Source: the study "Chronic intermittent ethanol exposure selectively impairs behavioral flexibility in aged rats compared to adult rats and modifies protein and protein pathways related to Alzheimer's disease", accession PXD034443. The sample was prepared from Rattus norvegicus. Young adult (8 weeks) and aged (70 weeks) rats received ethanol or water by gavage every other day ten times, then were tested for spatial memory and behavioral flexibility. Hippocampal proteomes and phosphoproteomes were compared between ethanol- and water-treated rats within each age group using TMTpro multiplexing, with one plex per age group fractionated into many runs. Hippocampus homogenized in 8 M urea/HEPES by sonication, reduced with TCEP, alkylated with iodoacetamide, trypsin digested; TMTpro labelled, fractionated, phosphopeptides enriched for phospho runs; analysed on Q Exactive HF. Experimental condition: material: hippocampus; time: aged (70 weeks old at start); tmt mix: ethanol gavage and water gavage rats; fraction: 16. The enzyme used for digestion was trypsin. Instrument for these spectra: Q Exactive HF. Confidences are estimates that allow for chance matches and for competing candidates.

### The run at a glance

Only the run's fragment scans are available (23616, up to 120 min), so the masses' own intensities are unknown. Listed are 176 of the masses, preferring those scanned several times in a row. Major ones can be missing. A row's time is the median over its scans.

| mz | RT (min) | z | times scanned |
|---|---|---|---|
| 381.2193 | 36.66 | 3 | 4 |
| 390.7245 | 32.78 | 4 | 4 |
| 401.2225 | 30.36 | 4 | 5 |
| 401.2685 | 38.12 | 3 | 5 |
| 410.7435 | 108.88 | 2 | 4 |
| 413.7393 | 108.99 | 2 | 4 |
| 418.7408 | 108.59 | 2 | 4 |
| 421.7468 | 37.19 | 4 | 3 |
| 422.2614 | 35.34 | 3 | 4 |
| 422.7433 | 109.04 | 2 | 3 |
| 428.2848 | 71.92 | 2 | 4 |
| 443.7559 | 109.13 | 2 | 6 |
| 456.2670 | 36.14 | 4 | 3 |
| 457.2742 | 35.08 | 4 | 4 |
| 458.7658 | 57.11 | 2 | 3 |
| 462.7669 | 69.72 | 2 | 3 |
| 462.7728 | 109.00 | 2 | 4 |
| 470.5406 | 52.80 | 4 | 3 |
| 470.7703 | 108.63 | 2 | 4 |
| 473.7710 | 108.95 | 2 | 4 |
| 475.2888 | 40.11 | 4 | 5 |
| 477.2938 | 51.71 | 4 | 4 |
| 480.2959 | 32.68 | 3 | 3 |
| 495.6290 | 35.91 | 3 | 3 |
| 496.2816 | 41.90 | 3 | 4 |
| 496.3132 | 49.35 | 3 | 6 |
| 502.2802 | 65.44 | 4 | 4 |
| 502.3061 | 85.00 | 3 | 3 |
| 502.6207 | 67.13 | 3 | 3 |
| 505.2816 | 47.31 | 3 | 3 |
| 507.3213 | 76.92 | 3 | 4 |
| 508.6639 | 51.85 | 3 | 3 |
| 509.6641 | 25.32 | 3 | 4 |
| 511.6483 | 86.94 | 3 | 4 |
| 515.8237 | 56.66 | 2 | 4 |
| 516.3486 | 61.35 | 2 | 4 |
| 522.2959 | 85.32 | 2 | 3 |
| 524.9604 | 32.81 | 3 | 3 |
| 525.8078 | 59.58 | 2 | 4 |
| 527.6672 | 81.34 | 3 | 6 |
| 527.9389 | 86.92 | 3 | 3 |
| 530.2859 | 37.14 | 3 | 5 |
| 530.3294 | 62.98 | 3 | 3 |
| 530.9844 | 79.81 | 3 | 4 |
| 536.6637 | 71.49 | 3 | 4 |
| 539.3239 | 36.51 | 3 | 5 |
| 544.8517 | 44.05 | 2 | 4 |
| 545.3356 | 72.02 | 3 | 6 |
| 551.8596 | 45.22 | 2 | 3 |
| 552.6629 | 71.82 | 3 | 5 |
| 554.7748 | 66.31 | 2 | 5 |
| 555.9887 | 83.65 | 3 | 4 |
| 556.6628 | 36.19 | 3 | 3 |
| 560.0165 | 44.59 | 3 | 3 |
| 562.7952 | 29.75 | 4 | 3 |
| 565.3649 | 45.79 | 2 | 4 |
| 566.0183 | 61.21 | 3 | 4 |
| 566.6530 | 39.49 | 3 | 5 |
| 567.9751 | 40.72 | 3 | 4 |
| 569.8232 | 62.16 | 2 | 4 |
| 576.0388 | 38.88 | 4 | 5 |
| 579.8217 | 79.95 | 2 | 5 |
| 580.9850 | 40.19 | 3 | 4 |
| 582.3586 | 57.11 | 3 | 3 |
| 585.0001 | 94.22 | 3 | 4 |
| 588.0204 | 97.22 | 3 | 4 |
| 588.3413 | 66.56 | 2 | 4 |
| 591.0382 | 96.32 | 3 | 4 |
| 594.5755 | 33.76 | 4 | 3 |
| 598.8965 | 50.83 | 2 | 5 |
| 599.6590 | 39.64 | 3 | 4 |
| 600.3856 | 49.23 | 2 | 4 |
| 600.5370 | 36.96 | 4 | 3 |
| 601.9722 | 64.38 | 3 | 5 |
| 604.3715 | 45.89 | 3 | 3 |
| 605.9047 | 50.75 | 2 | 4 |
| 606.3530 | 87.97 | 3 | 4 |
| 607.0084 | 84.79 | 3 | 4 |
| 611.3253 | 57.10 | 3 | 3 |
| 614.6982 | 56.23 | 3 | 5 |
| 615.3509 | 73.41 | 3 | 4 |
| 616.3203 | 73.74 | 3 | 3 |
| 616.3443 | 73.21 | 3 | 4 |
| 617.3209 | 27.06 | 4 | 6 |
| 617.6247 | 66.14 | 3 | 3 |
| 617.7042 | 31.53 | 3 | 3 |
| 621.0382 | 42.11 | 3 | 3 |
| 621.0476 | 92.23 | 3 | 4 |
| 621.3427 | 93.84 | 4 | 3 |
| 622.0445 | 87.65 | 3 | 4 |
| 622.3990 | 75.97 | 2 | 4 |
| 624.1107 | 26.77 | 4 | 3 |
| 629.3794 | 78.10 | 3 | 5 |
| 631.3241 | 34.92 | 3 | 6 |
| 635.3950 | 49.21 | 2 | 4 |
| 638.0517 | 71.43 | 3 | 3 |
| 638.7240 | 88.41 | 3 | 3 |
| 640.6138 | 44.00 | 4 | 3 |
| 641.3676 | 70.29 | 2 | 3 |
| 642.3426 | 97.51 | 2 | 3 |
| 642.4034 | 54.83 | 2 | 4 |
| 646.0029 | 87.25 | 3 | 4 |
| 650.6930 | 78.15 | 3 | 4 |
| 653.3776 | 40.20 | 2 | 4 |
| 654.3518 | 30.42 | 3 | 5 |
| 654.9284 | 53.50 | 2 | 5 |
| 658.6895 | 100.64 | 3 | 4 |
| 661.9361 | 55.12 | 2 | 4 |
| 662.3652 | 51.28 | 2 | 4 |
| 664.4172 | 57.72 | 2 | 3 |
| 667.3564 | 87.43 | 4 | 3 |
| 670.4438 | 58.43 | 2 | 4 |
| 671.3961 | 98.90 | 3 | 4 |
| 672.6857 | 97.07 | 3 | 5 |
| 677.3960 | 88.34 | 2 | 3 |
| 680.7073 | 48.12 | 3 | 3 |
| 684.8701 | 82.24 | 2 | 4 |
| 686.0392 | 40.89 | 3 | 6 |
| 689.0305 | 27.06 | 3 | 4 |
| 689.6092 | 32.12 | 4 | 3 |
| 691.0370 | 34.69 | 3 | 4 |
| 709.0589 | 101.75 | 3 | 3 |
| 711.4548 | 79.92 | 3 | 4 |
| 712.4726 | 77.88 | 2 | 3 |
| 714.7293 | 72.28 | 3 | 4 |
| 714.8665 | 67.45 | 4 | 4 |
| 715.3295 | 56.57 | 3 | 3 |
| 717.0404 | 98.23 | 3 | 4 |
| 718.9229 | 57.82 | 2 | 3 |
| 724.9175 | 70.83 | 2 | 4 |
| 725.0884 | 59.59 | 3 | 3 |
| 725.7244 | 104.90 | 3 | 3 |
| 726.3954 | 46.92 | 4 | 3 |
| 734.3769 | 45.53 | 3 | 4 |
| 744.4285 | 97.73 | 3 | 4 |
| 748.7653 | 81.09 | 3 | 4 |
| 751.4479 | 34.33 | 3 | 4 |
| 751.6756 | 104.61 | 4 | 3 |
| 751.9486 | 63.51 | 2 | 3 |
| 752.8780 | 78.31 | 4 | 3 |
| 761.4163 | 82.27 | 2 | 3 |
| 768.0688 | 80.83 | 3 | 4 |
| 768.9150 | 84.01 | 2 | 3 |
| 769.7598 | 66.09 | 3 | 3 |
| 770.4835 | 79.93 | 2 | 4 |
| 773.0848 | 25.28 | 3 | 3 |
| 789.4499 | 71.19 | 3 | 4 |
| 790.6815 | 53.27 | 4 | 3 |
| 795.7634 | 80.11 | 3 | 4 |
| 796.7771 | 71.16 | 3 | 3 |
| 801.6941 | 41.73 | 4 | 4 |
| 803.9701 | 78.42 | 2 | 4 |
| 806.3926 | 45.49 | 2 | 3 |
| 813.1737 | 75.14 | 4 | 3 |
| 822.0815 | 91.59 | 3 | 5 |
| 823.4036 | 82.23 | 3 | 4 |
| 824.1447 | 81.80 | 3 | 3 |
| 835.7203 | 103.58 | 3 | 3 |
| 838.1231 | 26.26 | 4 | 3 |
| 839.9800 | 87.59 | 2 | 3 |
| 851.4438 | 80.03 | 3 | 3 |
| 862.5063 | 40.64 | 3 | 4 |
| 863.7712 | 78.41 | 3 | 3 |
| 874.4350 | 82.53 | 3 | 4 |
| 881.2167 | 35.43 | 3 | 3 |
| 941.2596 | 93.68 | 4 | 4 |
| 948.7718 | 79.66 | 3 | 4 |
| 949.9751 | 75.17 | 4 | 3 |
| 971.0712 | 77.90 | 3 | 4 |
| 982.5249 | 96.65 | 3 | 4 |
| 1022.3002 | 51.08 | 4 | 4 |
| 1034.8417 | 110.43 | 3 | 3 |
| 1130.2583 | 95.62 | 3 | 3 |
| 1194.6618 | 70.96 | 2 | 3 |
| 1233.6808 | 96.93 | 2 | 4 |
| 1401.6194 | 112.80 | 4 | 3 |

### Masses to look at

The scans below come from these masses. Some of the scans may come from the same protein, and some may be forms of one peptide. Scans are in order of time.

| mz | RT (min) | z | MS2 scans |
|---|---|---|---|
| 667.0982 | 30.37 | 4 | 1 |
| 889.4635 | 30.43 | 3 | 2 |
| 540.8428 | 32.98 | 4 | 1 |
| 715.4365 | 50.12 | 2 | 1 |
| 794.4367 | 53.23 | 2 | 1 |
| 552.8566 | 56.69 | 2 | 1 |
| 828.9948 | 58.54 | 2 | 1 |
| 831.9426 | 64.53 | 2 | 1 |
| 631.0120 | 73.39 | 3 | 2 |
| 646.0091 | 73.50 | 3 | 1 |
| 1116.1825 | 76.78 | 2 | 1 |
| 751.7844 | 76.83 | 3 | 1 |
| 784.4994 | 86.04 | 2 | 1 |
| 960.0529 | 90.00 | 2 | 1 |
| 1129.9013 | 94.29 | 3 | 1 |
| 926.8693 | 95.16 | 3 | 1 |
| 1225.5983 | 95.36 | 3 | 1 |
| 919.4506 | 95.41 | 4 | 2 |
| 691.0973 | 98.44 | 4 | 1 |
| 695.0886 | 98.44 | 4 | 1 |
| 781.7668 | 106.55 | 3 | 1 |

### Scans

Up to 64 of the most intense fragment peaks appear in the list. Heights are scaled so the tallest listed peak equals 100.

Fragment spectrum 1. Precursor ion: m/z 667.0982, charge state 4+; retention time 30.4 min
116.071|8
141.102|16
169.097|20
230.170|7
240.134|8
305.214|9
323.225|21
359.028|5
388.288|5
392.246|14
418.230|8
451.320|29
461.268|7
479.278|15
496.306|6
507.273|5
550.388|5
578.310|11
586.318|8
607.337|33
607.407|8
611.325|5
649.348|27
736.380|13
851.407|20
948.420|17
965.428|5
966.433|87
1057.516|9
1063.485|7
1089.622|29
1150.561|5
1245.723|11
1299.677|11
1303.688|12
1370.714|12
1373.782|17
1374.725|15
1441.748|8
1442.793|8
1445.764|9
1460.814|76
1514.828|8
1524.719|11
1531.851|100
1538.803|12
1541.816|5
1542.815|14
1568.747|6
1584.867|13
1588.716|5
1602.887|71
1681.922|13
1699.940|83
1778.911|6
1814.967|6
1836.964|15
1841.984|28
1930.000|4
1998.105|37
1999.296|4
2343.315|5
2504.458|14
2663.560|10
Peptide: [TMTpro]-SSQEDDPAASQRPPSNSGVK[TMTpro] - 0.99
Source protein: Transcription factor 20 (Tcf20, A0A8I5YBI4)
Marked peaks:
m/z 141.102: internal-PA-CO
m/z 169.097: internal-PA
m/z 240.134: internal-PAA
m/z 305.214: whole tag
m/z 392.246: b1
m/z 451.320: y1
m/z 461.268: b2-H2O
m/z 479.278: b2
m/z 550.388: y2
m/z 607.337: b3
m/z 607.407: y3
m/z 611.325: internal-PAASQR
m/z 736.380: b4
m/z 851.407: b5
m/z 948.420: b6-H2O
m/z 966.433: b6
m/z 1063.485: b7
m/z 1089.622: y8
m/z 1245.723: y9
m/z 1373.782: y10
m/z 1442.793: y11-H2O
m/z 1460.814: y11
m/z 1514.828: y12-NH3
m/z 1531.851: y12
m/z 1584.867: y13-H2O
m/z 1602.887: y13
m/z 1681.922: y14-H2O
m/z 1699.940: y14
m/z 1814.967: y15
m/z 1930.000: y16

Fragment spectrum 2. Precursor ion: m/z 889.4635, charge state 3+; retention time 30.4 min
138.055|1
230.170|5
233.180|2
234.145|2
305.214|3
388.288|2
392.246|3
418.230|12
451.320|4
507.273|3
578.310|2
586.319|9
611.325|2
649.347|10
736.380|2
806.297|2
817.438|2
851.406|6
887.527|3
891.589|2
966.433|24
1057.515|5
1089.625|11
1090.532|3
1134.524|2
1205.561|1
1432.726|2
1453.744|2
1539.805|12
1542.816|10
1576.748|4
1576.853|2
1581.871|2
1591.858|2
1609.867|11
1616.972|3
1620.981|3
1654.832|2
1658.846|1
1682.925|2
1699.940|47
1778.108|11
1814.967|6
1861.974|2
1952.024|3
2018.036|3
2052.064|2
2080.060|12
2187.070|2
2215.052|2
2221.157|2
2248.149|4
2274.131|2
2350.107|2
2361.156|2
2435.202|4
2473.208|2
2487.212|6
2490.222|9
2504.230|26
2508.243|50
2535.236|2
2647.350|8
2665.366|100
Peptide: [TMTpro]-SSQEDDPAASQRPPSNSGVK[TMTpro] isolated at M+1 - 0.90
Source protein: Transcription factor 20 (Tcf20, A0A8I5YBI4)
Marked peaks:
m/z 305.214: whole tag
m/z 392.246: b1
m/z 451.320: y1
m/z 611.325: internal-PAASQR
m/z 736.380: b4
m/z 851.406: b5
m/z 966.433: b6
m/z 1089.625: y8
m/z 1134.524: b8
m/z 1205.561: b9
m/z 1576.748: b12
m/z 1682.925: y14-NH3
m/z 1699.940: y14
m/z 1814.967: y15
m/z 2187.070: a19
m/z 2215.052: b19
m/z 2274.131: y19
m/z 2665.366: precursor

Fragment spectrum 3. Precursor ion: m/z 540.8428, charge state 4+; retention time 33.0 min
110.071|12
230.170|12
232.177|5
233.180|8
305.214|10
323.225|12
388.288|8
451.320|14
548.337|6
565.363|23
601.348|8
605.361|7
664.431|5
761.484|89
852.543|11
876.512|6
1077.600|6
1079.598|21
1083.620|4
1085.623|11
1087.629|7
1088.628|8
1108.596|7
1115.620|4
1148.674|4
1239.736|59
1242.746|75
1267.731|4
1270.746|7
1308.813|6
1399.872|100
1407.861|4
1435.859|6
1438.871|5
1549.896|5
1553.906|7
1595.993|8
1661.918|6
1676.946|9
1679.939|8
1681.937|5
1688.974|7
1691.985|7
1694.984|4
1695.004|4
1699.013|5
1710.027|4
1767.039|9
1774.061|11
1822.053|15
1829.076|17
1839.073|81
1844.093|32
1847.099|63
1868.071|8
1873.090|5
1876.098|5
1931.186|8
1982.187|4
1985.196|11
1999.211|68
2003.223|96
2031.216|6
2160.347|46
Peptide: [TMTpro]-K[TMTpro]DK[TMTpro]DPVNK[TMTpro] - 0.99
Source protein: Small ribosomal subunit protein eS25 (Rps25, P62853)
Marked peaks:
m/z 305.214: whole tag
m/z 451.320: y1
m/z 548.337: y2-NH3
m/z 565.363: y2
m/z 664.431: y3
m/z 761.484: y4
m/z 852.543: b2
m/z 876.512: y5
m/z 1308.813: y6
m/z 1399.872: b4
m/z 1595.993: b6
m/z 1710.027: b7
m/z 2160.347: precursor

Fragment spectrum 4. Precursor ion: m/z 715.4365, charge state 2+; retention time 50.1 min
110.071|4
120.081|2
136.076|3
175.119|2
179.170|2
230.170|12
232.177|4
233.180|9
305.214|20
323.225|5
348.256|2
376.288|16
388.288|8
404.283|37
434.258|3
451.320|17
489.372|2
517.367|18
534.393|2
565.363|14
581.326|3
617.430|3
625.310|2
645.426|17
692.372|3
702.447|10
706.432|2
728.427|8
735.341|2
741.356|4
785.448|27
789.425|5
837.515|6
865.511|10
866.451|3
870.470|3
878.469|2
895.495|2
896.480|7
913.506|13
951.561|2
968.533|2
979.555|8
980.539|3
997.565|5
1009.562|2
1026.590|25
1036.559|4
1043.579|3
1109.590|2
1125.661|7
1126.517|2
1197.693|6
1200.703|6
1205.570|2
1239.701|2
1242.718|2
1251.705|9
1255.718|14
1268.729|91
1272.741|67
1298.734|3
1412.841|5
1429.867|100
Peptide: [TMTpro]-VLQGYNK[TMTpro] - 0.99
Source protein: Golgi-associated PDZ and coiled-coil motif-containing protein (Gopc, A0A8I5ZTW6)
Marked peaks:
m/z 136.076: imm Y
m/z 305.214: whole tag
m/z 376.288: a1
m/z 404.283: b1
m/z 451.320: y1
m/z 489.372: a2
m/z 517.367: b2
m/z 565.363: y2
m/z 617.430: a3
m/z 645.426: b3
m/z 702.447: b4
m/z 706.432: precursor-H2O++
m/z 728.427: y3
m/z 785.448: y4
m/z 837.515: a5
m/z 865.511: b5
m/z 896.480: y5-NH3
m/z 913.506: y5
m/z 951.561: a6
m/z 979.555: b6
m/z 1009.562: y6-NH3
m/z 1026.590: y6
m/z 1429.867: precursor

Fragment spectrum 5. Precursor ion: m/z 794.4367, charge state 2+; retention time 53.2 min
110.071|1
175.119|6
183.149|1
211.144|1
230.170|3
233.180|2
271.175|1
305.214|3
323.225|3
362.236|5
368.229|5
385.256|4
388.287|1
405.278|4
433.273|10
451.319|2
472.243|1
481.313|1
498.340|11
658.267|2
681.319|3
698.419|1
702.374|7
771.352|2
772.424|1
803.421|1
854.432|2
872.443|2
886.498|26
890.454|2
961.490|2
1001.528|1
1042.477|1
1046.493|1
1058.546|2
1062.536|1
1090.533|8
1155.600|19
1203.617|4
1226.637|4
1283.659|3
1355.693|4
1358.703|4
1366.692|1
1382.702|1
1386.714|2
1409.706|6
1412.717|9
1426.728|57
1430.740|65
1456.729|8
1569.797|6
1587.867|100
Peptide: [TMTpro]-GAPGDTSAELPLR - 0.99
Source protein: Alpha-ketoglutarate-dependent dioxygenase alkB homolog 3 (Alkbh3, Q5XIC8)
Marked peaks:
m/z 175.119: y1
m/z 271.175: y2-NH3
m/z 305.214: whole tag
m/z 362.236: b1
m/z 368.229: y3-NH3
m/z 385.256: y3
m/z 405.278: a2
m/z 433.273: b2
m/z 481.313: y4-NH3
m/z 498.340: y4
m/z 698.419: y6
m/z 702.374: b5
m/z 803.421: b6
m/z 872.443: b7-H2O
m/z 886.498: y8
m/z 890.454: b7
m/z 961.490: b8
m/z 1001.528: y9
m/z 1058.546: y10
m/z 1062.536: a9
m/z 1090.533: b9
m/z 1155.600: y11
m/z 1203.617: b10
m/z 1226.637: y12
m/z 1587.867: precursor

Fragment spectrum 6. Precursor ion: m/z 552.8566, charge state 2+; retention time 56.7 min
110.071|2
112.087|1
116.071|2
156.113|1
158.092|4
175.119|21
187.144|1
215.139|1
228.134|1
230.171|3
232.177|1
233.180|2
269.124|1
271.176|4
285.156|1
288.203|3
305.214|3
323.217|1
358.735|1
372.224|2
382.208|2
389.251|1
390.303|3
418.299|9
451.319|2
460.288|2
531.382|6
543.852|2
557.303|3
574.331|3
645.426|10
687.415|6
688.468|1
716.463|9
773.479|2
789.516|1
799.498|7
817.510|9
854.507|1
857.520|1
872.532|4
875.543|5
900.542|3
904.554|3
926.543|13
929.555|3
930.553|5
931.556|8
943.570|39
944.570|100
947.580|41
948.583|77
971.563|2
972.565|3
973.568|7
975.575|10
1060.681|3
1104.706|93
Peptide: [TMTpro]-LINATLR - 0.90; or [TMTpro]-ILNATLR - 0.10
The I/L forms fit the peaks equally well.
Source protein: Myotubularin-related protein 9 (Mtmr9, A6K6G4)
Marked peaks, taking the likeliest candidate:
m/z 112.087: imm R-NH3
m/z 158.092: y1-NH3
m/z 175.119: y1
m/z 271.176: y2-NH3
m/z 288.203: y2
m/z 305.214: whole tag
m/z 372.224: y3-NH3
m/z 389.251: y3
m/z 390.303: a1
m/z 418.299: b1
m/z 460.288: y4
m/z 531.382: b2
m/z 543.852: precursor-H2O++
m/z 557.303: y5-NH3
m/z 574.331: y5
m/z 645.426: b3
m/z 687.415: y6
m/z 688.468: a4
m/z 716.463: b4
m/z 789.516: a5
m/z 799.498: b5-H2O
m/z 817.510: b5
m/z 1104.706: precursor

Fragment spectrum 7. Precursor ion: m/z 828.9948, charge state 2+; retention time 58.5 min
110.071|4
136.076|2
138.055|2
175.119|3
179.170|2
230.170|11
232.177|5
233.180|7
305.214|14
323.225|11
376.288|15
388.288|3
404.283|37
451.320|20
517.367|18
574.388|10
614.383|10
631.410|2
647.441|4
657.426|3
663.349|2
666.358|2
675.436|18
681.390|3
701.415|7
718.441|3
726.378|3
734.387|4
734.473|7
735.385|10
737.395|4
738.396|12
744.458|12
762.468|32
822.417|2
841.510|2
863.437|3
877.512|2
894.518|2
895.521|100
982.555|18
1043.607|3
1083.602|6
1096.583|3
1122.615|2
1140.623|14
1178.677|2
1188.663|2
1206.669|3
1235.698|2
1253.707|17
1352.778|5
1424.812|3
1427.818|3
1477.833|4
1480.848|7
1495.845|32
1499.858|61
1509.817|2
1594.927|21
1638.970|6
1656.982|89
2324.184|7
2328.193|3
Peptide: [TMTpro]-VLGTSPPSYK[TMTpro] - 0.99
Source protein: Hyaluronan and proteoglycan link protein 2 (Hapln2, Q9ESM2)
Marked peaks:
m/z 136.076: imm Y
m/z 305.214: whole tag
m/z 376.288: a1
m/z 404.283: b1
m/z 451.320: y1
m/z 517.367: b2
m/z 574.388: b3
m/z 614.383: y2
m/z 647.441: a4
m/z 657.426: b4-H2O
m/z 675.436: b4
m/z 701.415: y3
m/z 734.473: a5
m/z 744.458: b5-H2O
m/z 762.468: b5
m/z 841.510: b6-H2O
m/z 877.512: y5-H2O
m/z 895.521: y5
m/z 982.555: y6
m/z 1043.607: b8
m/z 1083.602: y7
m/z 1122.615: y8-H2O
m/z 1140.623: y8
m/z 1178.677: a9
m/z 1188.663: b9-H2O
m/z 1206.669: b9
m/z 1235.698: y9-H2O
m/z 1253.707: y9
m/z 1656.982: precursor

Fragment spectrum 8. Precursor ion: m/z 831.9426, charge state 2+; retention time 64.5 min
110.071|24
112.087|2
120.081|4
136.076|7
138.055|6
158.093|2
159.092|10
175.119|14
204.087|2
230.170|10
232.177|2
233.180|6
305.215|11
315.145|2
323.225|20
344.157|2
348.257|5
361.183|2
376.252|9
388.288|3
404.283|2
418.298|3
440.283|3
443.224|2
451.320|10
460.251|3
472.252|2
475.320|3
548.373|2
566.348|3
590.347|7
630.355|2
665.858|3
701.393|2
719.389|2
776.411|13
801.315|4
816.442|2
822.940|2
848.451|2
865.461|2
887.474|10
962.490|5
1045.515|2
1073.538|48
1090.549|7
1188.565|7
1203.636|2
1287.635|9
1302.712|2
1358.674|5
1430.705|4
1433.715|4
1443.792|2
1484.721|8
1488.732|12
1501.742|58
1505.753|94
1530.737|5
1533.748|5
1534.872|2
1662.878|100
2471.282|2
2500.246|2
Peptide: [TMTpro]-AVDGEWQIVGER - 0.99
Source protein: Immunoglobulin superfamily member 3 (Igsf3, A0A8I6AJX2)
Marked peaks:
m/z 112.087: imm R-NH3
m/z 158.093: y1-NH3
m/z 159.092: imm W
m/z 175.119: y1
m/z 305.215: whole tag
m/z 344.157: y3-NH3
m/z 348.257: a1
m/z 361.183: y3
m/z 376.252: b1
m/z 443.224: y4-NH3
m/z 460.251: y4
m/z 475.320: b2
m/z 590.347: b3
m/z 701.393: y6
m/z 776.411: b5
m/z 822.940: precursor-H2O++
m/z 887.474: y7
m/z 962.490: b6
m/z 1073.538: y9
m/z 1090.549: b7
m/z 1188.565: y10
m/z 1203.636: b8
m/z 1287.635: y11
m/z 1302.712: b9
m/z 1662.878: precursor

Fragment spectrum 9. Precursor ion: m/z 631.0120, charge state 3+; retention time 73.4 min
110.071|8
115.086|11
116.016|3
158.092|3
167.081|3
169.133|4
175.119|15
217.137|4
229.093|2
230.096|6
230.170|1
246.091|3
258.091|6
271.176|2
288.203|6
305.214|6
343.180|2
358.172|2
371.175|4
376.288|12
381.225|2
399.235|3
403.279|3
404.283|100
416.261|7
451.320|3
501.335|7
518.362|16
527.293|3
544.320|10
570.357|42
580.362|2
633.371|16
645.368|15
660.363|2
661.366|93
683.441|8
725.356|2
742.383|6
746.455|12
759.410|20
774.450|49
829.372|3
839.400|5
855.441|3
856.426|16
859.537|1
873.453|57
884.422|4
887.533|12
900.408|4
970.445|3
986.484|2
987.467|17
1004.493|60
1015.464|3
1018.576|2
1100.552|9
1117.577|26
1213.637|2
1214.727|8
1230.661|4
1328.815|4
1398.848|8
Peptide: [TMTpro]-VPC[Carbamidomethyl]ILMNNTQQLR - 0.99
Source protein: Protein unc-13 homolog A (Unc13a, Q62768)
Marked peaks:
m/z 158.092: y1-NH3
m/z 175.119: y1
m/z 229.093: internal-NN
m/z 230.096: internal-PC[Carbamidomethyl]-CO
m/z 246.091: internal-MN
m/z 258.091: internal-PC[Carbamidomethyl]
m/z 271.176: y2-NH3
m/z 288.203: y2
m/z 305.214: whole tag
m/z 358.172: internal-TQQ
m/z 371.175: internal-PC[Carbamidomethyl]I
m/z 376.288: a1
m/z 399.235: y3-NH3
m/z 404.283: b1
m/z 416.261: y3
m/z 501.335: b2
m/z 527.293: y4-NH3
m/z 544.320: y4
m/z 633.371: a3
m/z 645.368: y5
m/z 661.366: b3
m/z 742.383: y6-NH3
m/z 746.455: a4
m/z 759.410: y6
m/z 774.450: b4
m/z 855.441: y7-H2O
m/z 856.426: y7-NH3
m/z 859.537: a5
m/z 873.453: y7
m/z 887.533: b5
m/z 986.484: y8-H2O
m/z 987.467: y8-NH3
m/z 1004.493: y8
m/z 1018.576: b6
m/z 1100.552: y9-NH3
m/z 1117.577: y9
m/z 1213.637: y10-NH3
m/z 1230.661: y10

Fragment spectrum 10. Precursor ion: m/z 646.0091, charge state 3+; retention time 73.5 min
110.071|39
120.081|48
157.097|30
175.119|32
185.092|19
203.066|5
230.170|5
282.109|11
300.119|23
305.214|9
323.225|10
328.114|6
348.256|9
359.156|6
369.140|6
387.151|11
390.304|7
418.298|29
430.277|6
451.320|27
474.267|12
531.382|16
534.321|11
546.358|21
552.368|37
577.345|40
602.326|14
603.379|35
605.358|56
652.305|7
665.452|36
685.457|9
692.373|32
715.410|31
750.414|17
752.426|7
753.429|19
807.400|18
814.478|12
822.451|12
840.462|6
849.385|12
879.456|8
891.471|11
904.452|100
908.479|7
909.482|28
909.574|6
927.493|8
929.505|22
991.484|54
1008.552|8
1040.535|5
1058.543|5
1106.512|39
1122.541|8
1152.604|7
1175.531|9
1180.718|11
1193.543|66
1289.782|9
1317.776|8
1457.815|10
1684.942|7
Peptide: [TMTpro]-LQGM[Oxidation]EQDVLQAIDR - 0.99
Source protein: NCK interacting protein with SH3 domain (Nckipsd, D3ZWX4)
Marked peaks:
m/z 175.119: y1
m/z 305.214: whole tag
m/z 390.304: a1
m/z 418.298: b1
m/z 474.267: y4
m/z 546.358: b2
m/z 602.326: y5
m/z 603.379: b3
m/z 715.410: y6
m/z 750.414: b4
m/z 814.478: y7
m/z 879.456: b5
m/z 929.505: y8
m/z 1040.535: y9-NH3
m/z 1058.543: b7-CH4SO
m/z 1122.541: b7
Apparently also in the isolation window: [TMTpro]-ASAAFSSVGSVITK[TMTpro], charge 3, m/z 645.05; its peaks: y1 451.320, b3 534.321, y2 552.368, b4 605.358, y3 665.452, b5 752.426

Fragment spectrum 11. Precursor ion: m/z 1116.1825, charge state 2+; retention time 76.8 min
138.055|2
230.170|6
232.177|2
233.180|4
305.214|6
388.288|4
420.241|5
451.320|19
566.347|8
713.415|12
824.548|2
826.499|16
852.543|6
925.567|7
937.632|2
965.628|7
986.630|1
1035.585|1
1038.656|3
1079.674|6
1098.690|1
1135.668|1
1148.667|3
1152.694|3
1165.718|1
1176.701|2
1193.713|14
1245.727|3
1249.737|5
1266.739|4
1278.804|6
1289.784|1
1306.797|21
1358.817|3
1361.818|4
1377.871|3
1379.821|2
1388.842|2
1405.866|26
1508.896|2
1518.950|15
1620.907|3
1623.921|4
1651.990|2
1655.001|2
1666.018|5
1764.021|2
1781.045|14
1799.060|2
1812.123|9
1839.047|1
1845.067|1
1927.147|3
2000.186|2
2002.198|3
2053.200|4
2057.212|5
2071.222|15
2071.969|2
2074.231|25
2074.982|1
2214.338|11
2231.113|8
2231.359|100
Peptide: [TMTpro]-DK[TMTpro]LNNLVLFDK[TMTpro] - 0.99
Source protein: Small ribosomal subunit protein eS25 (Rps25, P62853)
Marked peaks:
m/z 305.214: whole tag
m/z 420.241: b1
m/z 451.320: y1
m/z 566.347: y2
m/z 713.415: y3
m/z 824.548: a2
m/z 826.499: y4
m/z 852.543: b2
m/z 925.567: y5
m/z 937.632: a3
m/z 965.628: b3
m/z 1038.656: y6
m/z 1079.674: b4
m/z 1135.668: y7-NH3
m/z 1152.694: y7
m/z 1165.718: a5
m/z 1193.713: b5
m/z 1266.739: y8
m/z 1278.804: a6
m/z 1306.797: b6
m/z 1361.818: y9-H2O
m/z 1377.871: a7
m/z 1379.821: y9
m/z 1388.842: b7-NH3
m/z 1405.866: b7
m/z 1518.950: b8
m/z 1666.018: b9
m/z 1764.021: b10-NH3
m/z 1781.045: b10
m/z 1812.123: y10
m/z 2231.359: precursor

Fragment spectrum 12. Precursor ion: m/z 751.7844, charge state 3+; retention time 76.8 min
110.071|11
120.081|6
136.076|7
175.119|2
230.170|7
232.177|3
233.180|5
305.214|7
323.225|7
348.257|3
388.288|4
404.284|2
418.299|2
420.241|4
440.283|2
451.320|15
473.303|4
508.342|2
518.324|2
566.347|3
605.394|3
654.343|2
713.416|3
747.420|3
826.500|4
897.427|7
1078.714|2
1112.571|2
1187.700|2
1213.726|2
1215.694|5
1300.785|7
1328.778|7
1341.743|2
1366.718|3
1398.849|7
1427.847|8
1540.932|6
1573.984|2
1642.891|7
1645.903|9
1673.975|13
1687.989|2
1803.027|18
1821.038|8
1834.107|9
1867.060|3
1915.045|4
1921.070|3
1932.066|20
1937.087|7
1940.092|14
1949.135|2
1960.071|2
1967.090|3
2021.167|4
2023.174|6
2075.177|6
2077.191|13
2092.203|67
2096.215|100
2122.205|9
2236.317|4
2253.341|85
Peptide: no reliable match

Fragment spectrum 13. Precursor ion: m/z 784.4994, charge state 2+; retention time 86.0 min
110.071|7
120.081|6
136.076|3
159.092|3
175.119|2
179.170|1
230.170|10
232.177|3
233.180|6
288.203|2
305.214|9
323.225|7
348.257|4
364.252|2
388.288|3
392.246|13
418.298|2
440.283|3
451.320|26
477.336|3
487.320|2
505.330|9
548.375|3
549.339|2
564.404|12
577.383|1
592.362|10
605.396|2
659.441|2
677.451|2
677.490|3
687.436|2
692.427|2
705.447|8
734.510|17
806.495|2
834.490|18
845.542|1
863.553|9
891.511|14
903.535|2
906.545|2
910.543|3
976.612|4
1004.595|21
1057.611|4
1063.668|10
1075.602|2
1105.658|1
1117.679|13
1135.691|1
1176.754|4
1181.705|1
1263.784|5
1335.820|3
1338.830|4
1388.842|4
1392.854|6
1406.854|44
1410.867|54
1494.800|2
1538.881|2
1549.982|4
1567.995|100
Peptide: [TMTpro]-SISLEGLLK[TMTpro] - 0.99
Source protein: Tachykinin-3 (Tac3, P08435)
Marked peaks:
m/z 305.214: whole tag
m/z 364.252: a1
m/z 392.246: b1
m/z 451.320: y1
m/z 477.336: a2
m/z 487.320: b2-H2O
m/z 505.330: b2
m/z 564.404: y2
m/z 592.362: b3
m/z 677.451: a4
m/z 677.490: y3
m/z 687.436: b4-H2O
m/z 705.447: b4
m/z 734.510: y4
m/z 806.495: a5
m/z 834.490: b5
m/z 845.542: y5-H2O
m/z 863.553: y5
m/z 891.511: b6
m/z 1004.595: b7
m/z 1063.668: y7
m/z 1117.679: b8
m/z 1176.754: y8
m/z 1567.995: precursor

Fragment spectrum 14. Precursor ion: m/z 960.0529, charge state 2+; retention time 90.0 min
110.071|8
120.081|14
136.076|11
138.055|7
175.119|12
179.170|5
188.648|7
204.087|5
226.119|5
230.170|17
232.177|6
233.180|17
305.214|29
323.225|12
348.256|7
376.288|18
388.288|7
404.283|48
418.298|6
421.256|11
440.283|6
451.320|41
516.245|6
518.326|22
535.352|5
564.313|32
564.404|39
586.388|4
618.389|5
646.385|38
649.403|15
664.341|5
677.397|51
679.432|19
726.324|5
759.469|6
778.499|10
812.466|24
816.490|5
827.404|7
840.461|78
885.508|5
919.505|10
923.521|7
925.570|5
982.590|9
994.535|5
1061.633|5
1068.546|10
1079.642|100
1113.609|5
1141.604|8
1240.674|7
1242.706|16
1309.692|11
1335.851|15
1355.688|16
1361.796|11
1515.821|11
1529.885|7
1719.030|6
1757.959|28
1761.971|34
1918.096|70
Peptide: [TMTpro]-VC[Carbamidomethyl]LYPGFVDLK[TMTpro] - 0.99
Source protein: Alpha-ketoglutarate-dependent dioxygenase alkB homolog 3 (Alkbh3, Q5XIC8)
Marked peaks:
m/z 120.081: imm F
m/z 136.076: imm Y
m/z 305.214: whole tag
m/z 376.288: a1
m/z 404.283: b1
m/z 451.320: y1
m/z 516.245: internal-PGFVD
m/z 564.313: b2
m/z 564.404: y2
m/z 649.403: a3
m/z 677.397: b3
m/z 679.432: y3
m/z 778.499: y4
m/z 812.466: a4
m/z 840.461: b4
m/z 919.505: b5-H2O
m/z 925.570: y5
m/z 982.590: y6
m/z 994.535: b6
m/z 1061.633: y7-H2O
m/z 1079.642: y7
m/z 1113.609: a7
m/z 1141.604: b7
m/z 1240.674: b8
m/z 1242.706: y8
m/z 1355.688: b9
m/z 1515.821: y10

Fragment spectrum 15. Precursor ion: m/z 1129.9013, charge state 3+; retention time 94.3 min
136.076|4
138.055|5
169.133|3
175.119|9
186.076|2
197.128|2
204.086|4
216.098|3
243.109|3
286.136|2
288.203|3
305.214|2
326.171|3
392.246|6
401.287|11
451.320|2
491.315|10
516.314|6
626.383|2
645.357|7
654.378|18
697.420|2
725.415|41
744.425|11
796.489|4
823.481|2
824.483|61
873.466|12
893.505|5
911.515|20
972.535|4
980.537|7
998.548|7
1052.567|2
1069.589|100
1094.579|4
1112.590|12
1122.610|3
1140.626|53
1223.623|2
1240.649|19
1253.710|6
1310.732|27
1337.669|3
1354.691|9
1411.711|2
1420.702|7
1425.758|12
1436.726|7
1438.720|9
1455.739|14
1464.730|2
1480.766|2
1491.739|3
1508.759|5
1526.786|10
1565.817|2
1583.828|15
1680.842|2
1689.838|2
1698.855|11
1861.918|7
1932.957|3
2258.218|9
Peptide: [TMTpro]-SVYAVSSNQNTAYN[Deamidated]GTDGLAPVEVEDLLR - 0.99
Source protein: Palmdelphin (Palmd, Q4KM62)
Marked peaks:
m/z 136.076: imm Y
m/z 169.133: internal-PV-CO
m/z 175.119: y1
m/z 197.128: internal-PV
m/z 216.098: internal-NT
m/z 243.109: internal-NQ
m/z 288.203: y2
m/z 305.214: whole tag
m/z 326.171: internal-PVE
m/z 392.246: b1
m/z 401.287: y3
m/z 491.315: b2
m/z 516.314: y4
m/z 626.383: a3
m/z 645.357: y5
m/z 654.378: b3
m/z 697.420: a4
m/z 725.415: b4
m/z 744.425: y6
m/z 796.489: a5
m/z 824.483: b5
m/z 873.466: y7
m/z 893.505: b6-H2O
m/z 911.515: b6
m/z 972.535: y8
m/z 980.537: b7-H2O
m/z 998.548: b7
m/z 1052.567: y9-NH3
m/z 1069.589: y9
m/z 1094.579: b8-H2O
m/z 1112.590: b8
m/z 1122.610: y10-H2O
m/z 1140.626: y10
m/z 1223.623: b9-NH3
m/z 1240.649: b9
m/z 1253.710: y11
m/z 1310.732: y12
m/z 1337.669: b10-NH3
m/z 1354.691: b10
m/z 1425.758: y13
m/z 1438.720: b11-NH3
m/z 1455.739: b11
m/z 1508.759: b12-H2O
m/z 1526.786: b12
m/z 1565.817: y15-H2O
m/z 1583.828: y15
m/z 1680.842: y16-H2O
m/z 1689.838: b13
m/z 1698.855: y16
m/z 1932.957: y18

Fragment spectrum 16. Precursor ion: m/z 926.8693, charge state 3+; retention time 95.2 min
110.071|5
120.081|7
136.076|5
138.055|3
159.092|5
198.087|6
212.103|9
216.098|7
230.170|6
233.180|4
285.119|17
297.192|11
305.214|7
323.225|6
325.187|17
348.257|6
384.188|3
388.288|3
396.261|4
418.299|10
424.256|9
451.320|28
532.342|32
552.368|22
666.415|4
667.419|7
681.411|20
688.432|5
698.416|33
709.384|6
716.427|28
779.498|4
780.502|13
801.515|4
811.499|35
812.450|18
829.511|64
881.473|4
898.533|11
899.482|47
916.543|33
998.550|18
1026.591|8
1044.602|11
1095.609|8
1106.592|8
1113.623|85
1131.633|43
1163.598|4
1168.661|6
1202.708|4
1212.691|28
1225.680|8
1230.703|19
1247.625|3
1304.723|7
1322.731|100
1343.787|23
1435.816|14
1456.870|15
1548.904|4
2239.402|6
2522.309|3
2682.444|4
Peptide: [TMTpro]-LNPSLSQSVILPGGLVSMETK[TMTpro] - 0.99
Source protein: Transcription factor 20 (Tcf20, A0A8I5YBI4)
Marked peaks:
m/z 198.087: internal-SQ-H2O
m/z 212.103: internal-NP
m/z 216.098: internal-SQ
m/z 305.214: whole tag
m/z 325.187: internal-LPGG
m/z 418.299: b1
m/z 424.256: internal-PGGLV
m/z 451.320: y1
m/z 532.342: b2
m/z 552.368: y2
m/z 681.411: y3
m/z 688.432: a4
m/z 698.416: b4-H2O
m/z 716.427: b4
m/z 801.515: a5
m/z 811.499: b5-H2O
m/z 812.450: y4
m/z 829.511: b5
m/z 881.473: y5-H2O
m/z 898.533: b6-H2O
m/z 899.482: y5
m/z 916.543: b6
m/z 998.550: y6
m/z 1026.591: b7-H2O
m/z 1044.602: b7
m/z 1113.623: b8-H2O
m/z 1131.633: b8
m/z 1168.661: y8
m/z 1202.708: a9
m/z 1212.691: b9-H2O
m/z 1225.680: y9
m/z 1230.703: b9
m/z 1304.723: y10-H2O
m/z 1322.731: y10
m/z 1343.787: b10
m/z 1435.816: y11
m/z 1456.870: b11
m/z 1548.904: y12

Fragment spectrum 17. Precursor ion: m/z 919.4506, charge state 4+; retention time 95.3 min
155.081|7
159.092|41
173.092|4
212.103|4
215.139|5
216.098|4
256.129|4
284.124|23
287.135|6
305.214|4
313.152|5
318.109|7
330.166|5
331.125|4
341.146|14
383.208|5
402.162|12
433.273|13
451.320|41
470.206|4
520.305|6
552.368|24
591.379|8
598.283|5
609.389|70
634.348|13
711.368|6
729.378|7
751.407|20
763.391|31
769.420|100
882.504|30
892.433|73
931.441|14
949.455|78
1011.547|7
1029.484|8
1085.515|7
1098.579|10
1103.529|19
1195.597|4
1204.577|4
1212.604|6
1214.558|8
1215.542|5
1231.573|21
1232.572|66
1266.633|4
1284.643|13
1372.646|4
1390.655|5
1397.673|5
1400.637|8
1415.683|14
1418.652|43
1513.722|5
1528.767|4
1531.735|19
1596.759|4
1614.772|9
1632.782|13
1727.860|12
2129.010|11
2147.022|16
Peptide: [TMTpro]-QSNEEGPGEWLTLDSQAIMADSEIC[Carbamidomethyl]GTK[TMTpro] - 0.99
Source protein: Protein unc-13 homolog A (Unc13a, Q62768)
Marked peaks:
m/z 155.081: internal-GP
m/z 159.092: imm W
m/z 212.103: internal-GPG
m/z 215.139: internal-LT
m/z 216.098: internal-SQ
m/z 284.124: internal-EGP
m/z 287.135: internal-SQA
m/z 305.214: whole tag
m/z 330.166: internal-TLD
m/z 331.125: internal-SNE
m/z 341.146: internal-EGPG
m/z 402.162: internal-DSQA
m/z 433.273: b1
m/z 451.320: y1
m/z 470.206: internal-PGEW
m/z 520.305: b2
m/z 552.368: y2
m/z 591.379: y3-H2O
m/z 609.389: y3
m/z 634.348: b3
m/z 751.407: y4-H2O
m/z 763.391: b4
m/z 769.420: y4
m/z 882.504: y5
m/z 892.433: b5
m/z 931.441: b6-H2O
m/z 949.455: b6
m/z 1011.547: y6
m/z 1029.484: b7-NH3
m/z 1085.515: b8-H2O
m/z 1098.579: y7
m/z 1103.529: b8
m/z 1195.597: y8-H2O
m/z 1204.577: a9
m/z 1214.558: b9-H2O
m/z 1215.542: b9-NH3
m/z 1232.572: b9
m/z 1266.633: y9-H2O
m/z 1284.643: y9
m/z 1390.655: a10
m/z 1397.673: y10-H2O
m/z 1400.637: b10-H2O
m/z 1415.683: y10
m/z 1418.652: b10
m/z 1513.722: b11-H2O
m/z 1528.767: y11
m/z 1531.735: b11
m/z 1614.772: b12-H2O
m/z 1632.782: b12
m/z 1727.860: y13
m/z 2129.010: b17-H2O
m/z 2147.022: b17

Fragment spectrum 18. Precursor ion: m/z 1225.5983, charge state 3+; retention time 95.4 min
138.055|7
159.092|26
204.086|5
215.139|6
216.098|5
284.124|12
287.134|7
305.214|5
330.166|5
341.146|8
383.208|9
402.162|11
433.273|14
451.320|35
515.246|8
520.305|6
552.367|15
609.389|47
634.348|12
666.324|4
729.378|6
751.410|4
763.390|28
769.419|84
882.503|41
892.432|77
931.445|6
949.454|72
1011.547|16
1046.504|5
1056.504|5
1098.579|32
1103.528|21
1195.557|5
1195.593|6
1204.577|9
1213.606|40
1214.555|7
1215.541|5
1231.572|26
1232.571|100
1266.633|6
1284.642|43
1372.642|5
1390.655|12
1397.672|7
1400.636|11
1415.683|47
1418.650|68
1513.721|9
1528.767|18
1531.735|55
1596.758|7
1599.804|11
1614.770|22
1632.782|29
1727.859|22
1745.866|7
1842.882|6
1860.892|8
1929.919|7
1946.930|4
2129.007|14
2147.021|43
The same neutral mass as scan 17, in a different charge state and at about the same time. Recurring here: that scan's y4, y5, y6, y7, y9, y10, y11 and y13.
Peptide: [TMTpro]-QSNEEGPGEWLTLDSQAIMADSEIC[Carbamidomethyl]GTK[TMTpro] - 0.99
Source protein: Protein unc-13 homolog A (Unc13a, Q62768)
Marked peaks:
m/z 159.092: imm W
m/z 215.139: internal-LT
m/z 216.098: internal-SQ
m/z 284.124: internal-EGP
m/z 287.134: internal-SQA
m/z 305.214: whole tag
m/z 330.166: internal-TLD
m/z 341.146: internal-EGPG
m/z 402.162: internal-DSQA
m/z 433.273: b1
m/z 451.320: y1
m/z 520.305: b2
m/z 552.367: y2
m/z 609.389: y3
m/z 634.348: b3
m/z 751.410: y4-H2O
m/z 763.390: b4
m/z 769.419: y4
m/z 882.503: y5
m/z 892.432: b5
m/z 931.445: b6-H2O
m/z 949.454: b6
m/z 1011.547: y6
m/z 1046.504: b7
m/z 1098.579: y7
m/z 1103.528: b8
m/z 1195.593: y8-H2O
m/z 1204.577: a9
m/z 1213.606: y8
m/z 1214.555: b9-H2O
m/z 1215.541: b9-NH3
m/z 1232.571: b9
m/z 1266.633: y9-H2O
m/z 1284.642: y9
m/z 1390.655: a10
m/z 1397.672: y10-H2O
m/z 1400.636: b10-H2O
m/z 1415.683: y10
m/z 1418.650: b10
m/z 1513.721: b11-H2O
m/z 1528.767: y11
m/z 1531.735: b11
m/z 1599.804: y12
m/z 1614.770: b12-H2O
m/z 1632.782: b12
m/z 1727.859: y13
m/z 1745.866: b13
m/z 1842.882: b14-H2O
m/z 1860.892: b14
m/z 1929.919: y15
m/z 2129.007: b17-H2O
m/z 2147.021: b17

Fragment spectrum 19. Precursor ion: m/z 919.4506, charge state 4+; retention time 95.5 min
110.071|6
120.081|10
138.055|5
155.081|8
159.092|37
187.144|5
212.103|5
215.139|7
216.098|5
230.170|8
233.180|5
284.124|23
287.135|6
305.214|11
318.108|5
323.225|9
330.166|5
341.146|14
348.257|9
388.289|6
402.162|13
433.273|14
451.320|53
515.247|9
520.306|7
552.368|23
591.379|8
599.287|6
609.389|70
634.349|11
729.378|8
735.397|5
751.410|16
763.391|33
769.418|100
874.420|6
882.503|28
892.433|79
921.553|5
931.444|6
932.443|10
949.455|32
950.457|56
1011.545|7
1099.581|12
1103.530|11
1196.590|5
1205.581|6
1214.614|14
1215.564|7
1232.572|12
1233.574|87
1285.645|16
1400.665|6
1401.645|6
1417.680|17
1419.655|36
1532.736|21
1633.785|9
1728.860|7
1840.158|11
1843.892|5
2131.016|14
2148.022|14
The same precursor as scan 17 and at about the same time. Shared peaks include that scan's b8, b9, y1, y2, y3, y4, y5 and y6.
Peptide: [TMTpro]-QSNEEGPGEWLTLDSQAIMADSEIC[Carbamidomethyl]GTK[TMTpro] - 0.99
Source protein: Protein unc-13 homolog A (Unc13a, Q62768)
Marked peaks:
m/z 155.081: internal-GP
m/z 159.092: imm W
m/z 187.144: internal-LT-CO
m/z 212.103: internal-GPG
m/z 215.139: internal-LT
m/z 216.098: internal-SQ
m/z 284.124: internal-EGP
m/z 287.135: internal-SQA
m/z 305.214: whole tag
m/z 330.166: internal-TLD
m/z 341.146: internal-EGPG
m/z 402.162: internal-DSQA
m/z 433.273: b1
m/z 451.320: y1
m/z 520.306: b2
m/z 552.368: y2
m/z 591.379: y3-H2O
m/z 609.389: y3
m/z 634.349: b3
m/z 735.397: a4
m/z 751.410: y4-H2O
m/z 763.391: b4
m/z 769.418: y4
m/z 874.420: b5-H2O
m/z 882.503: y5
m/z 892.433: b5
m/z 931.444: b6-H2O
m/z 949.455: b6
m/z 1011.545: y6
m/z 1103.530: b8
m/z 1232.572: b9

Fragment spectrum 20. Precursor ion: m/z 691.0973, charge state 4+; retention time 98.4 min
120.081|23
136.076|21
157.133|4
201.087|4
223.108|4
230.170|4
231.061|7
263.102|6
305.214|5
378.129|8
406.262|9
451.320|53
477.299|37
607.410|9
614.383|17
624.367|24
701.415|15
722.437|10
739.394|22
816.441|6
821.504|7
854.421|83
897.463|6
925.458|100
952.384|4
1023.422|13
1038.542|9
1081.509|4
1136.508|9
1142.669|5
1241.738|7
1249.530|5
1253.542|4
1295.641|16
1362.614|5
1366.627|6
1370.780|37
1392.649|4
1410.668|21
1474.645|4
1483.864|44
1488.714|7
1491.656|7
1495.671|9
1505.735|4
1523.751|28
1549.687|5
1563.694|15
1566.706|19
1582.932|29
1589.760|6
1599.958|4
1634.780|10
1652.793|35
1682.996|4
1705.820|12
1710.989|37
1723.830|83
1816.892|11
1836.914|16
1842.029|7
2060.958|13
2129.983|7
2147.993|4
Peptide: [TMTpro]-TAFDDAIAELDTLNEDSYK[TMTpro] with a sodium ion in place of a proton (+21.982 Da) (unlocalised) - 0.90
Source protein: 14-3-3 protein gamma (Ywhag, P61983)
Marked peaks:
m/z 120.081: imm F
m/z 136.076: imm Y
m/z 201.087: internal-AE
m/z 231.061: internal-DD
m/z 263.102: internal-FD
m/z 305.214: whole tag
m/z 378.129: internal-FDD
m/z 406.262: b1
m/z 451.320: y1
m/z 477.299: b2
m/z 614.383: y2
m/z 624.367: b3
m/z 701.415: y3
m/z 739.394: b4
m/z 816.441: y4
m/z 854.421: b5
m/z 897.463: a6
m/z 925.458: b6
m/z 1038.542: b7
m/z 1392.649: y9-H2O
m/z 1410.668: y9
m/z 1488.714: b11
m/z 1505.735: y10-H2O
m/z 1523.751: y10
m/z 1589.760: b12
m/z 1634.780: y11-H2O
m/z 1652.793: y11
m/z 1705.820: y12-H2O
m/z 1723.830: y12
m/z 1816.892: b14
m/z 1836.914: y13
m/z 2060.958: b16
m/z 2129.983: b17-H2O
m/z 2147.993: b17

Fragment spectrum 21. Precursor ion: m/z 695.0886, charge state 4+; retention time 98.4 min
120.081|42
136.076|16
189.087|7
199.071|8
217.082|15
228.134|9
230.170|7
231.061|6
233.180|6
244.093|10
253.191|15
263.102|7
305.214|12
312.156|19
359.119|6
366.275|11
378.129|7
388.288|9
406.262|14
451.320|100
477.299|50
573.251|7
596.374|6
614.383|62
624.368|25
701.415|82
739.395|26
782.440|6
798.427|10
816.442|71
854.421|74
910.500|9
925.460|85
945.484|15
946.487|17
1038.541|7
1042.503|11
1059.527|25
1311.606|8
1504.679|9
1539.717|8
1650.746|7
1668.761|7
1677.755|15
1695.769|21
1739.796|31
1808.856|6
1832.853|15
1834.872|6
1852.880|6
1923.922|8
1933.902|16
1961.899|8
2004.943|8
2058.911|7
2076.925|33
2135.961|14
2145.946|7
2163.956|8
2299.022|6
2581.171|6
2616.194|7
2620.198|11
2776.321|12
Compared with scan 20, this peptide measures about 15.97 Da heavier. The peaks in common include scan 20's b4, b5, b6, b7, y1, y2, y3 and y4. Moved by the same mass: scan 20's b11 to 1504.679, b14 to 1832.853, b16 to 2076.925, b17 to 2163.956, y10 to 1539.717.
Peptide: [TMTpro]-TAFDDAIAELDTLNEDSYK[TMTpro] and a calcium ion in place of two protons (+37.947 Da), position not fixed by the fragments - 0.90
Source protein: 14-3-3 protein gamma (Ywhag, P61983)
Marked peaks:
m/z 120.081: imm F
m/z 136.076: imm Y
m/z 228.134: internal-LN
m/z 231.061: internal-DD
m/z 244.093: internal-NE
m/z 263.102: internal-FD
m/z 305.214: whole tag
m/z 359.119: internal-NED
m/z 378.129: internal-FDD
m/z 406.262: b1
m/z 451.320: y1
m/z 477.299: b2
m/z 596.374: a3
m/z 614.383: y2
m/z 624.368: b3
m/z 701.415: y3
m/z 739.395: b4
m/z 798.427: y4-H2O
m/z 816.442: y4
m/z 854.421: b5
m/z 925.460: b6
m/z 945.484: y5
m/z 946.487: y5 M+1
m/z 1038.541: b7
m/z 1042.503: y6-NH3
m/z 1059.527: y6
m/z 1504.679: b11
m/z 1539.717: y10
m/z 1650.746: y11-H2O
m/z 1668.761: y11
m/z 1739.796: y12
m/z 1832.853: b14
m/z 1834.872: y13-H2O
m/z 1852.880: y13
m/z 1923.922: y14
m/z 1933.902: a15
m/z 1961.899: b15
m/z 2058.911: b16-H2O
m/z 2076.925: b16
m/z 2135.961: y16-H2O
m/z 2145.946: b17-H2O
m/z 2163.956: b17

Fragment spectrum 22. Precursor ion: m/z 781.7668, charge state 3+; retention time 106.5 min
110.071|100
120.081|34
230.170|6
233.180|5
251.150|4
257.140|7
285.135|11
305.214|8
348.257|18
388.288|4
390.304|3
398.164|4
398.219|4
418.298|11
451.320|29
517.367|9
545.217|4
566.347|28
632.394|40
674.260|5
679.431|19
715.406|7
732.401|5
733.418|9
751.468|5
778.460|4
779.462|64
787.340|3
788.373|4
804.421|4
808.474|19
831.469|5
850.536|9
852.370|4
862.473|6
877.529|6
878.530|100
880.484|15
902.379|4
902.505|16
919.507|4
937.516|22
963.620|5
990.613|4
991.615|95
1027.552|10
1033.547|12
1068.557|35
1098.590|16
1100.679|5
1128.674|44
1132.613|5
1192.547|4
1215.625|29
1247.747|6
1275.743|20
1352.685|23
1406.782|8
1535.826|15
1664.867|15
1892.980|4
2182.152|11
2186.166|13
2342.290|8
Peptide: [TMTpro]-LVDFVIHFMEEIDK[TMTpro] - 0.99
Source protein: Actin-related protein 2/3 complex subunit 4 (Arpc4, A0ABK0LGG8)
Marked peaks:
m/z 110.071: imm H
m/z 120.081: imm F
m/z 251.150: internal-IH
m/z 257.140: internal-HF-CO
m/z 285.135: internal-HF
m/z 305.214: whole tag
m/z 390.304: a1
m/z 398.219: internal-IHF
m/z 418.298: b1
m/z 451.320: y1
m/z 517.367: b2
m/z 545.217: internal-HFME
m/z 566.347: y2
m/z 632.394: b3
m/z 679.431: y3
m/z 751.468: a4
m/z 779.462: b4
m/z 808.474: y4
m/z 850.536: a5
m/z 878.530: b5
m/z 919.507: y5-H2O
m/z 937.516: y5
m/z 963.620: a6
m/z 991.615: b6
m/z 1068.557: y6
m/z 1100.679: a7
m/z 1128.674: b7
m/z 1215.625: y7
m/z 1247.747: a8
m/z 1275.743: b8
m/z 1352.685: y8
m/z 1406.782: b9
m/z 1535.826: b10
m/z 1664.867: b11
m/z 1892.980: b13

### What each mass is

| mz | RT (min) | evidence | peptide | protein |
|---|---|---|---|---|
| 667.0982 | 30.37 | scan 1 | [TMTpro]-SSQEDDPAASQRPPSNSGVK[TMTpro] | Tcf20 |
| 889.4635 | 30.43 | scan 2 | [TMTpro]-SSQEDDPAASQRPPSNSGVK[TMTpro] isolated at M+1 | Tcf20 |
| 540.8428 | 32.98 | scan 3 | [TMTpro]-K[TMTpro]DK[TMTpro]DPVNK[TMTpro] | Rps25 |
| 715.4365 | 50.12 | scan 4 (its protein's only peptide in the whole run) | [TMTpro]-VLQGYNK[TMTpro] | Gopc (rests on one peptide) |
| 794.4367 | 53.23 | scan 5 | [TMTpro]-GAPGDTSAELPLR | Alkbh3 |
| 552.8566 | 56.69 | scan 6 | [TMTpro]-LINATLR | Mtmr9 |
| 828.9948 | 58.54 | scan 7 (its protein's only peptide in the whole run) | [TMTpro]-VLGTSPPSYK[TMTpro] | Hapln2 (rests on one peptide) |
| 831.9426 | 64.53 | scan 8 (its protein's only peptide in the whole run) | [TMTpro]-AVDGEWQIVGER | Igsf3 (rests on one peptide) |
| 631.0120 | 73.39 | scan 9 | [TMTpro]-VPC[Carbamidomethyl]ILMNNTQQLR | Unc13a |
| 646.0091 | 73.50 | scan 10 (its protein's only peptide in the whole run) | [TMTpro]-LQGM[Oxidation]EQDVLQAIDR | Nckipsd (rests on one peptide) |
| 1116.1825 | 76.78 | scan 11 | [TMTpro]-DK[TMTpro]LNNLVLFDK[TMTpro] | Rps25 |
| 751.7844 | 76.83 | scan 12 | no label | - |
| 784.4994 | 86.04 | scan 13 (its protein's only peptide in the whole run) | [TMTpro]-SISLEGLLK[TMTpro] | Tac3 (rests on one peptide) |
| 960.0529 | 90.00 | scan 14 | [TMTpro]-VC[Carbamidomethyl]LYPGFVDLK[TMTpro] | Alkbh3 |
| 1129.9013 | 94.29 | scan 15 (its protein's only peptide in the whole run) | [TMTpro]-SVYAVSSNQNTAYN[Deamidated]GTDGLAPVEVEDLLR | Palmd (rests on one peptide) |
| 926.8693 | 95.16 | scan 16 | [TMTpro]-LNPSLSQSVILPGGLVSMETK[TMTpro] | Tcf20 |
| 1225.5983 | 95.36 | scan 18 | [TMTpro]-QSNEEGPGEWLTLDSQAIMADSEIC[Carbamidomethyl]GTK[TMTpro] | Unc13a |
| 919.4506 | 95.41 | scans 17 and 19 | [TMTpro]-QSNEEGPGEWLTLDSQAIMADSEIC[Carbamidomethyl]GTK[TMTpro] | Unc13a |
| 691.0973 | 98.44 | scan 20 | [TMTpro]-TAFDDAIAELDTLNEDSYK[TMTpro], carrying a sodium ion in place of a proton (+21.982 Da) at an undetermined site | Ywhag |
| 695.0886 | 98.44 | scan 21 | [TMTpro]-TAFDDAIAELDTLNEDSYK[TMTpro] with a calcium ion in place of two protons (+37.947 Da) (unlocalised) | Ywhag |
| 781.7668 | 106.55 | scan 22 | [TMTpro]-LVDFVIHFMEEIDK[TMTpro] | Arpc4 |

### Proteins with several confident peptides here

- Scans 1, 2 and 16: 2 peptides of Transcription factor 20 (Tcf20, A0A8I5YBI4). These scans cover residues 659-678 and 933-953 of its 1992 residues.
- Scans 3 and 11: 2 peptides of Small ribosomal subunit protein eS25 (Rps25, P62853). These scans cover residues 18-25 and 42-52 of its 125 residues.
- Scans 5 and 14: 2 peptides of Alpha-ketoglutarate-dependent dioxygenase alkB homolog 3 (Alkbh3, Q5XIC8). These scans cover residues 90-100 and 283-295 of its 295 residues.
- Scans 9, 17, 18 and 19: 2 peptides of Protein unc-13 homolog A (Unc13a, Q62768). These scans cover residues 87-114 and 1264-1276 of its 1735 residues.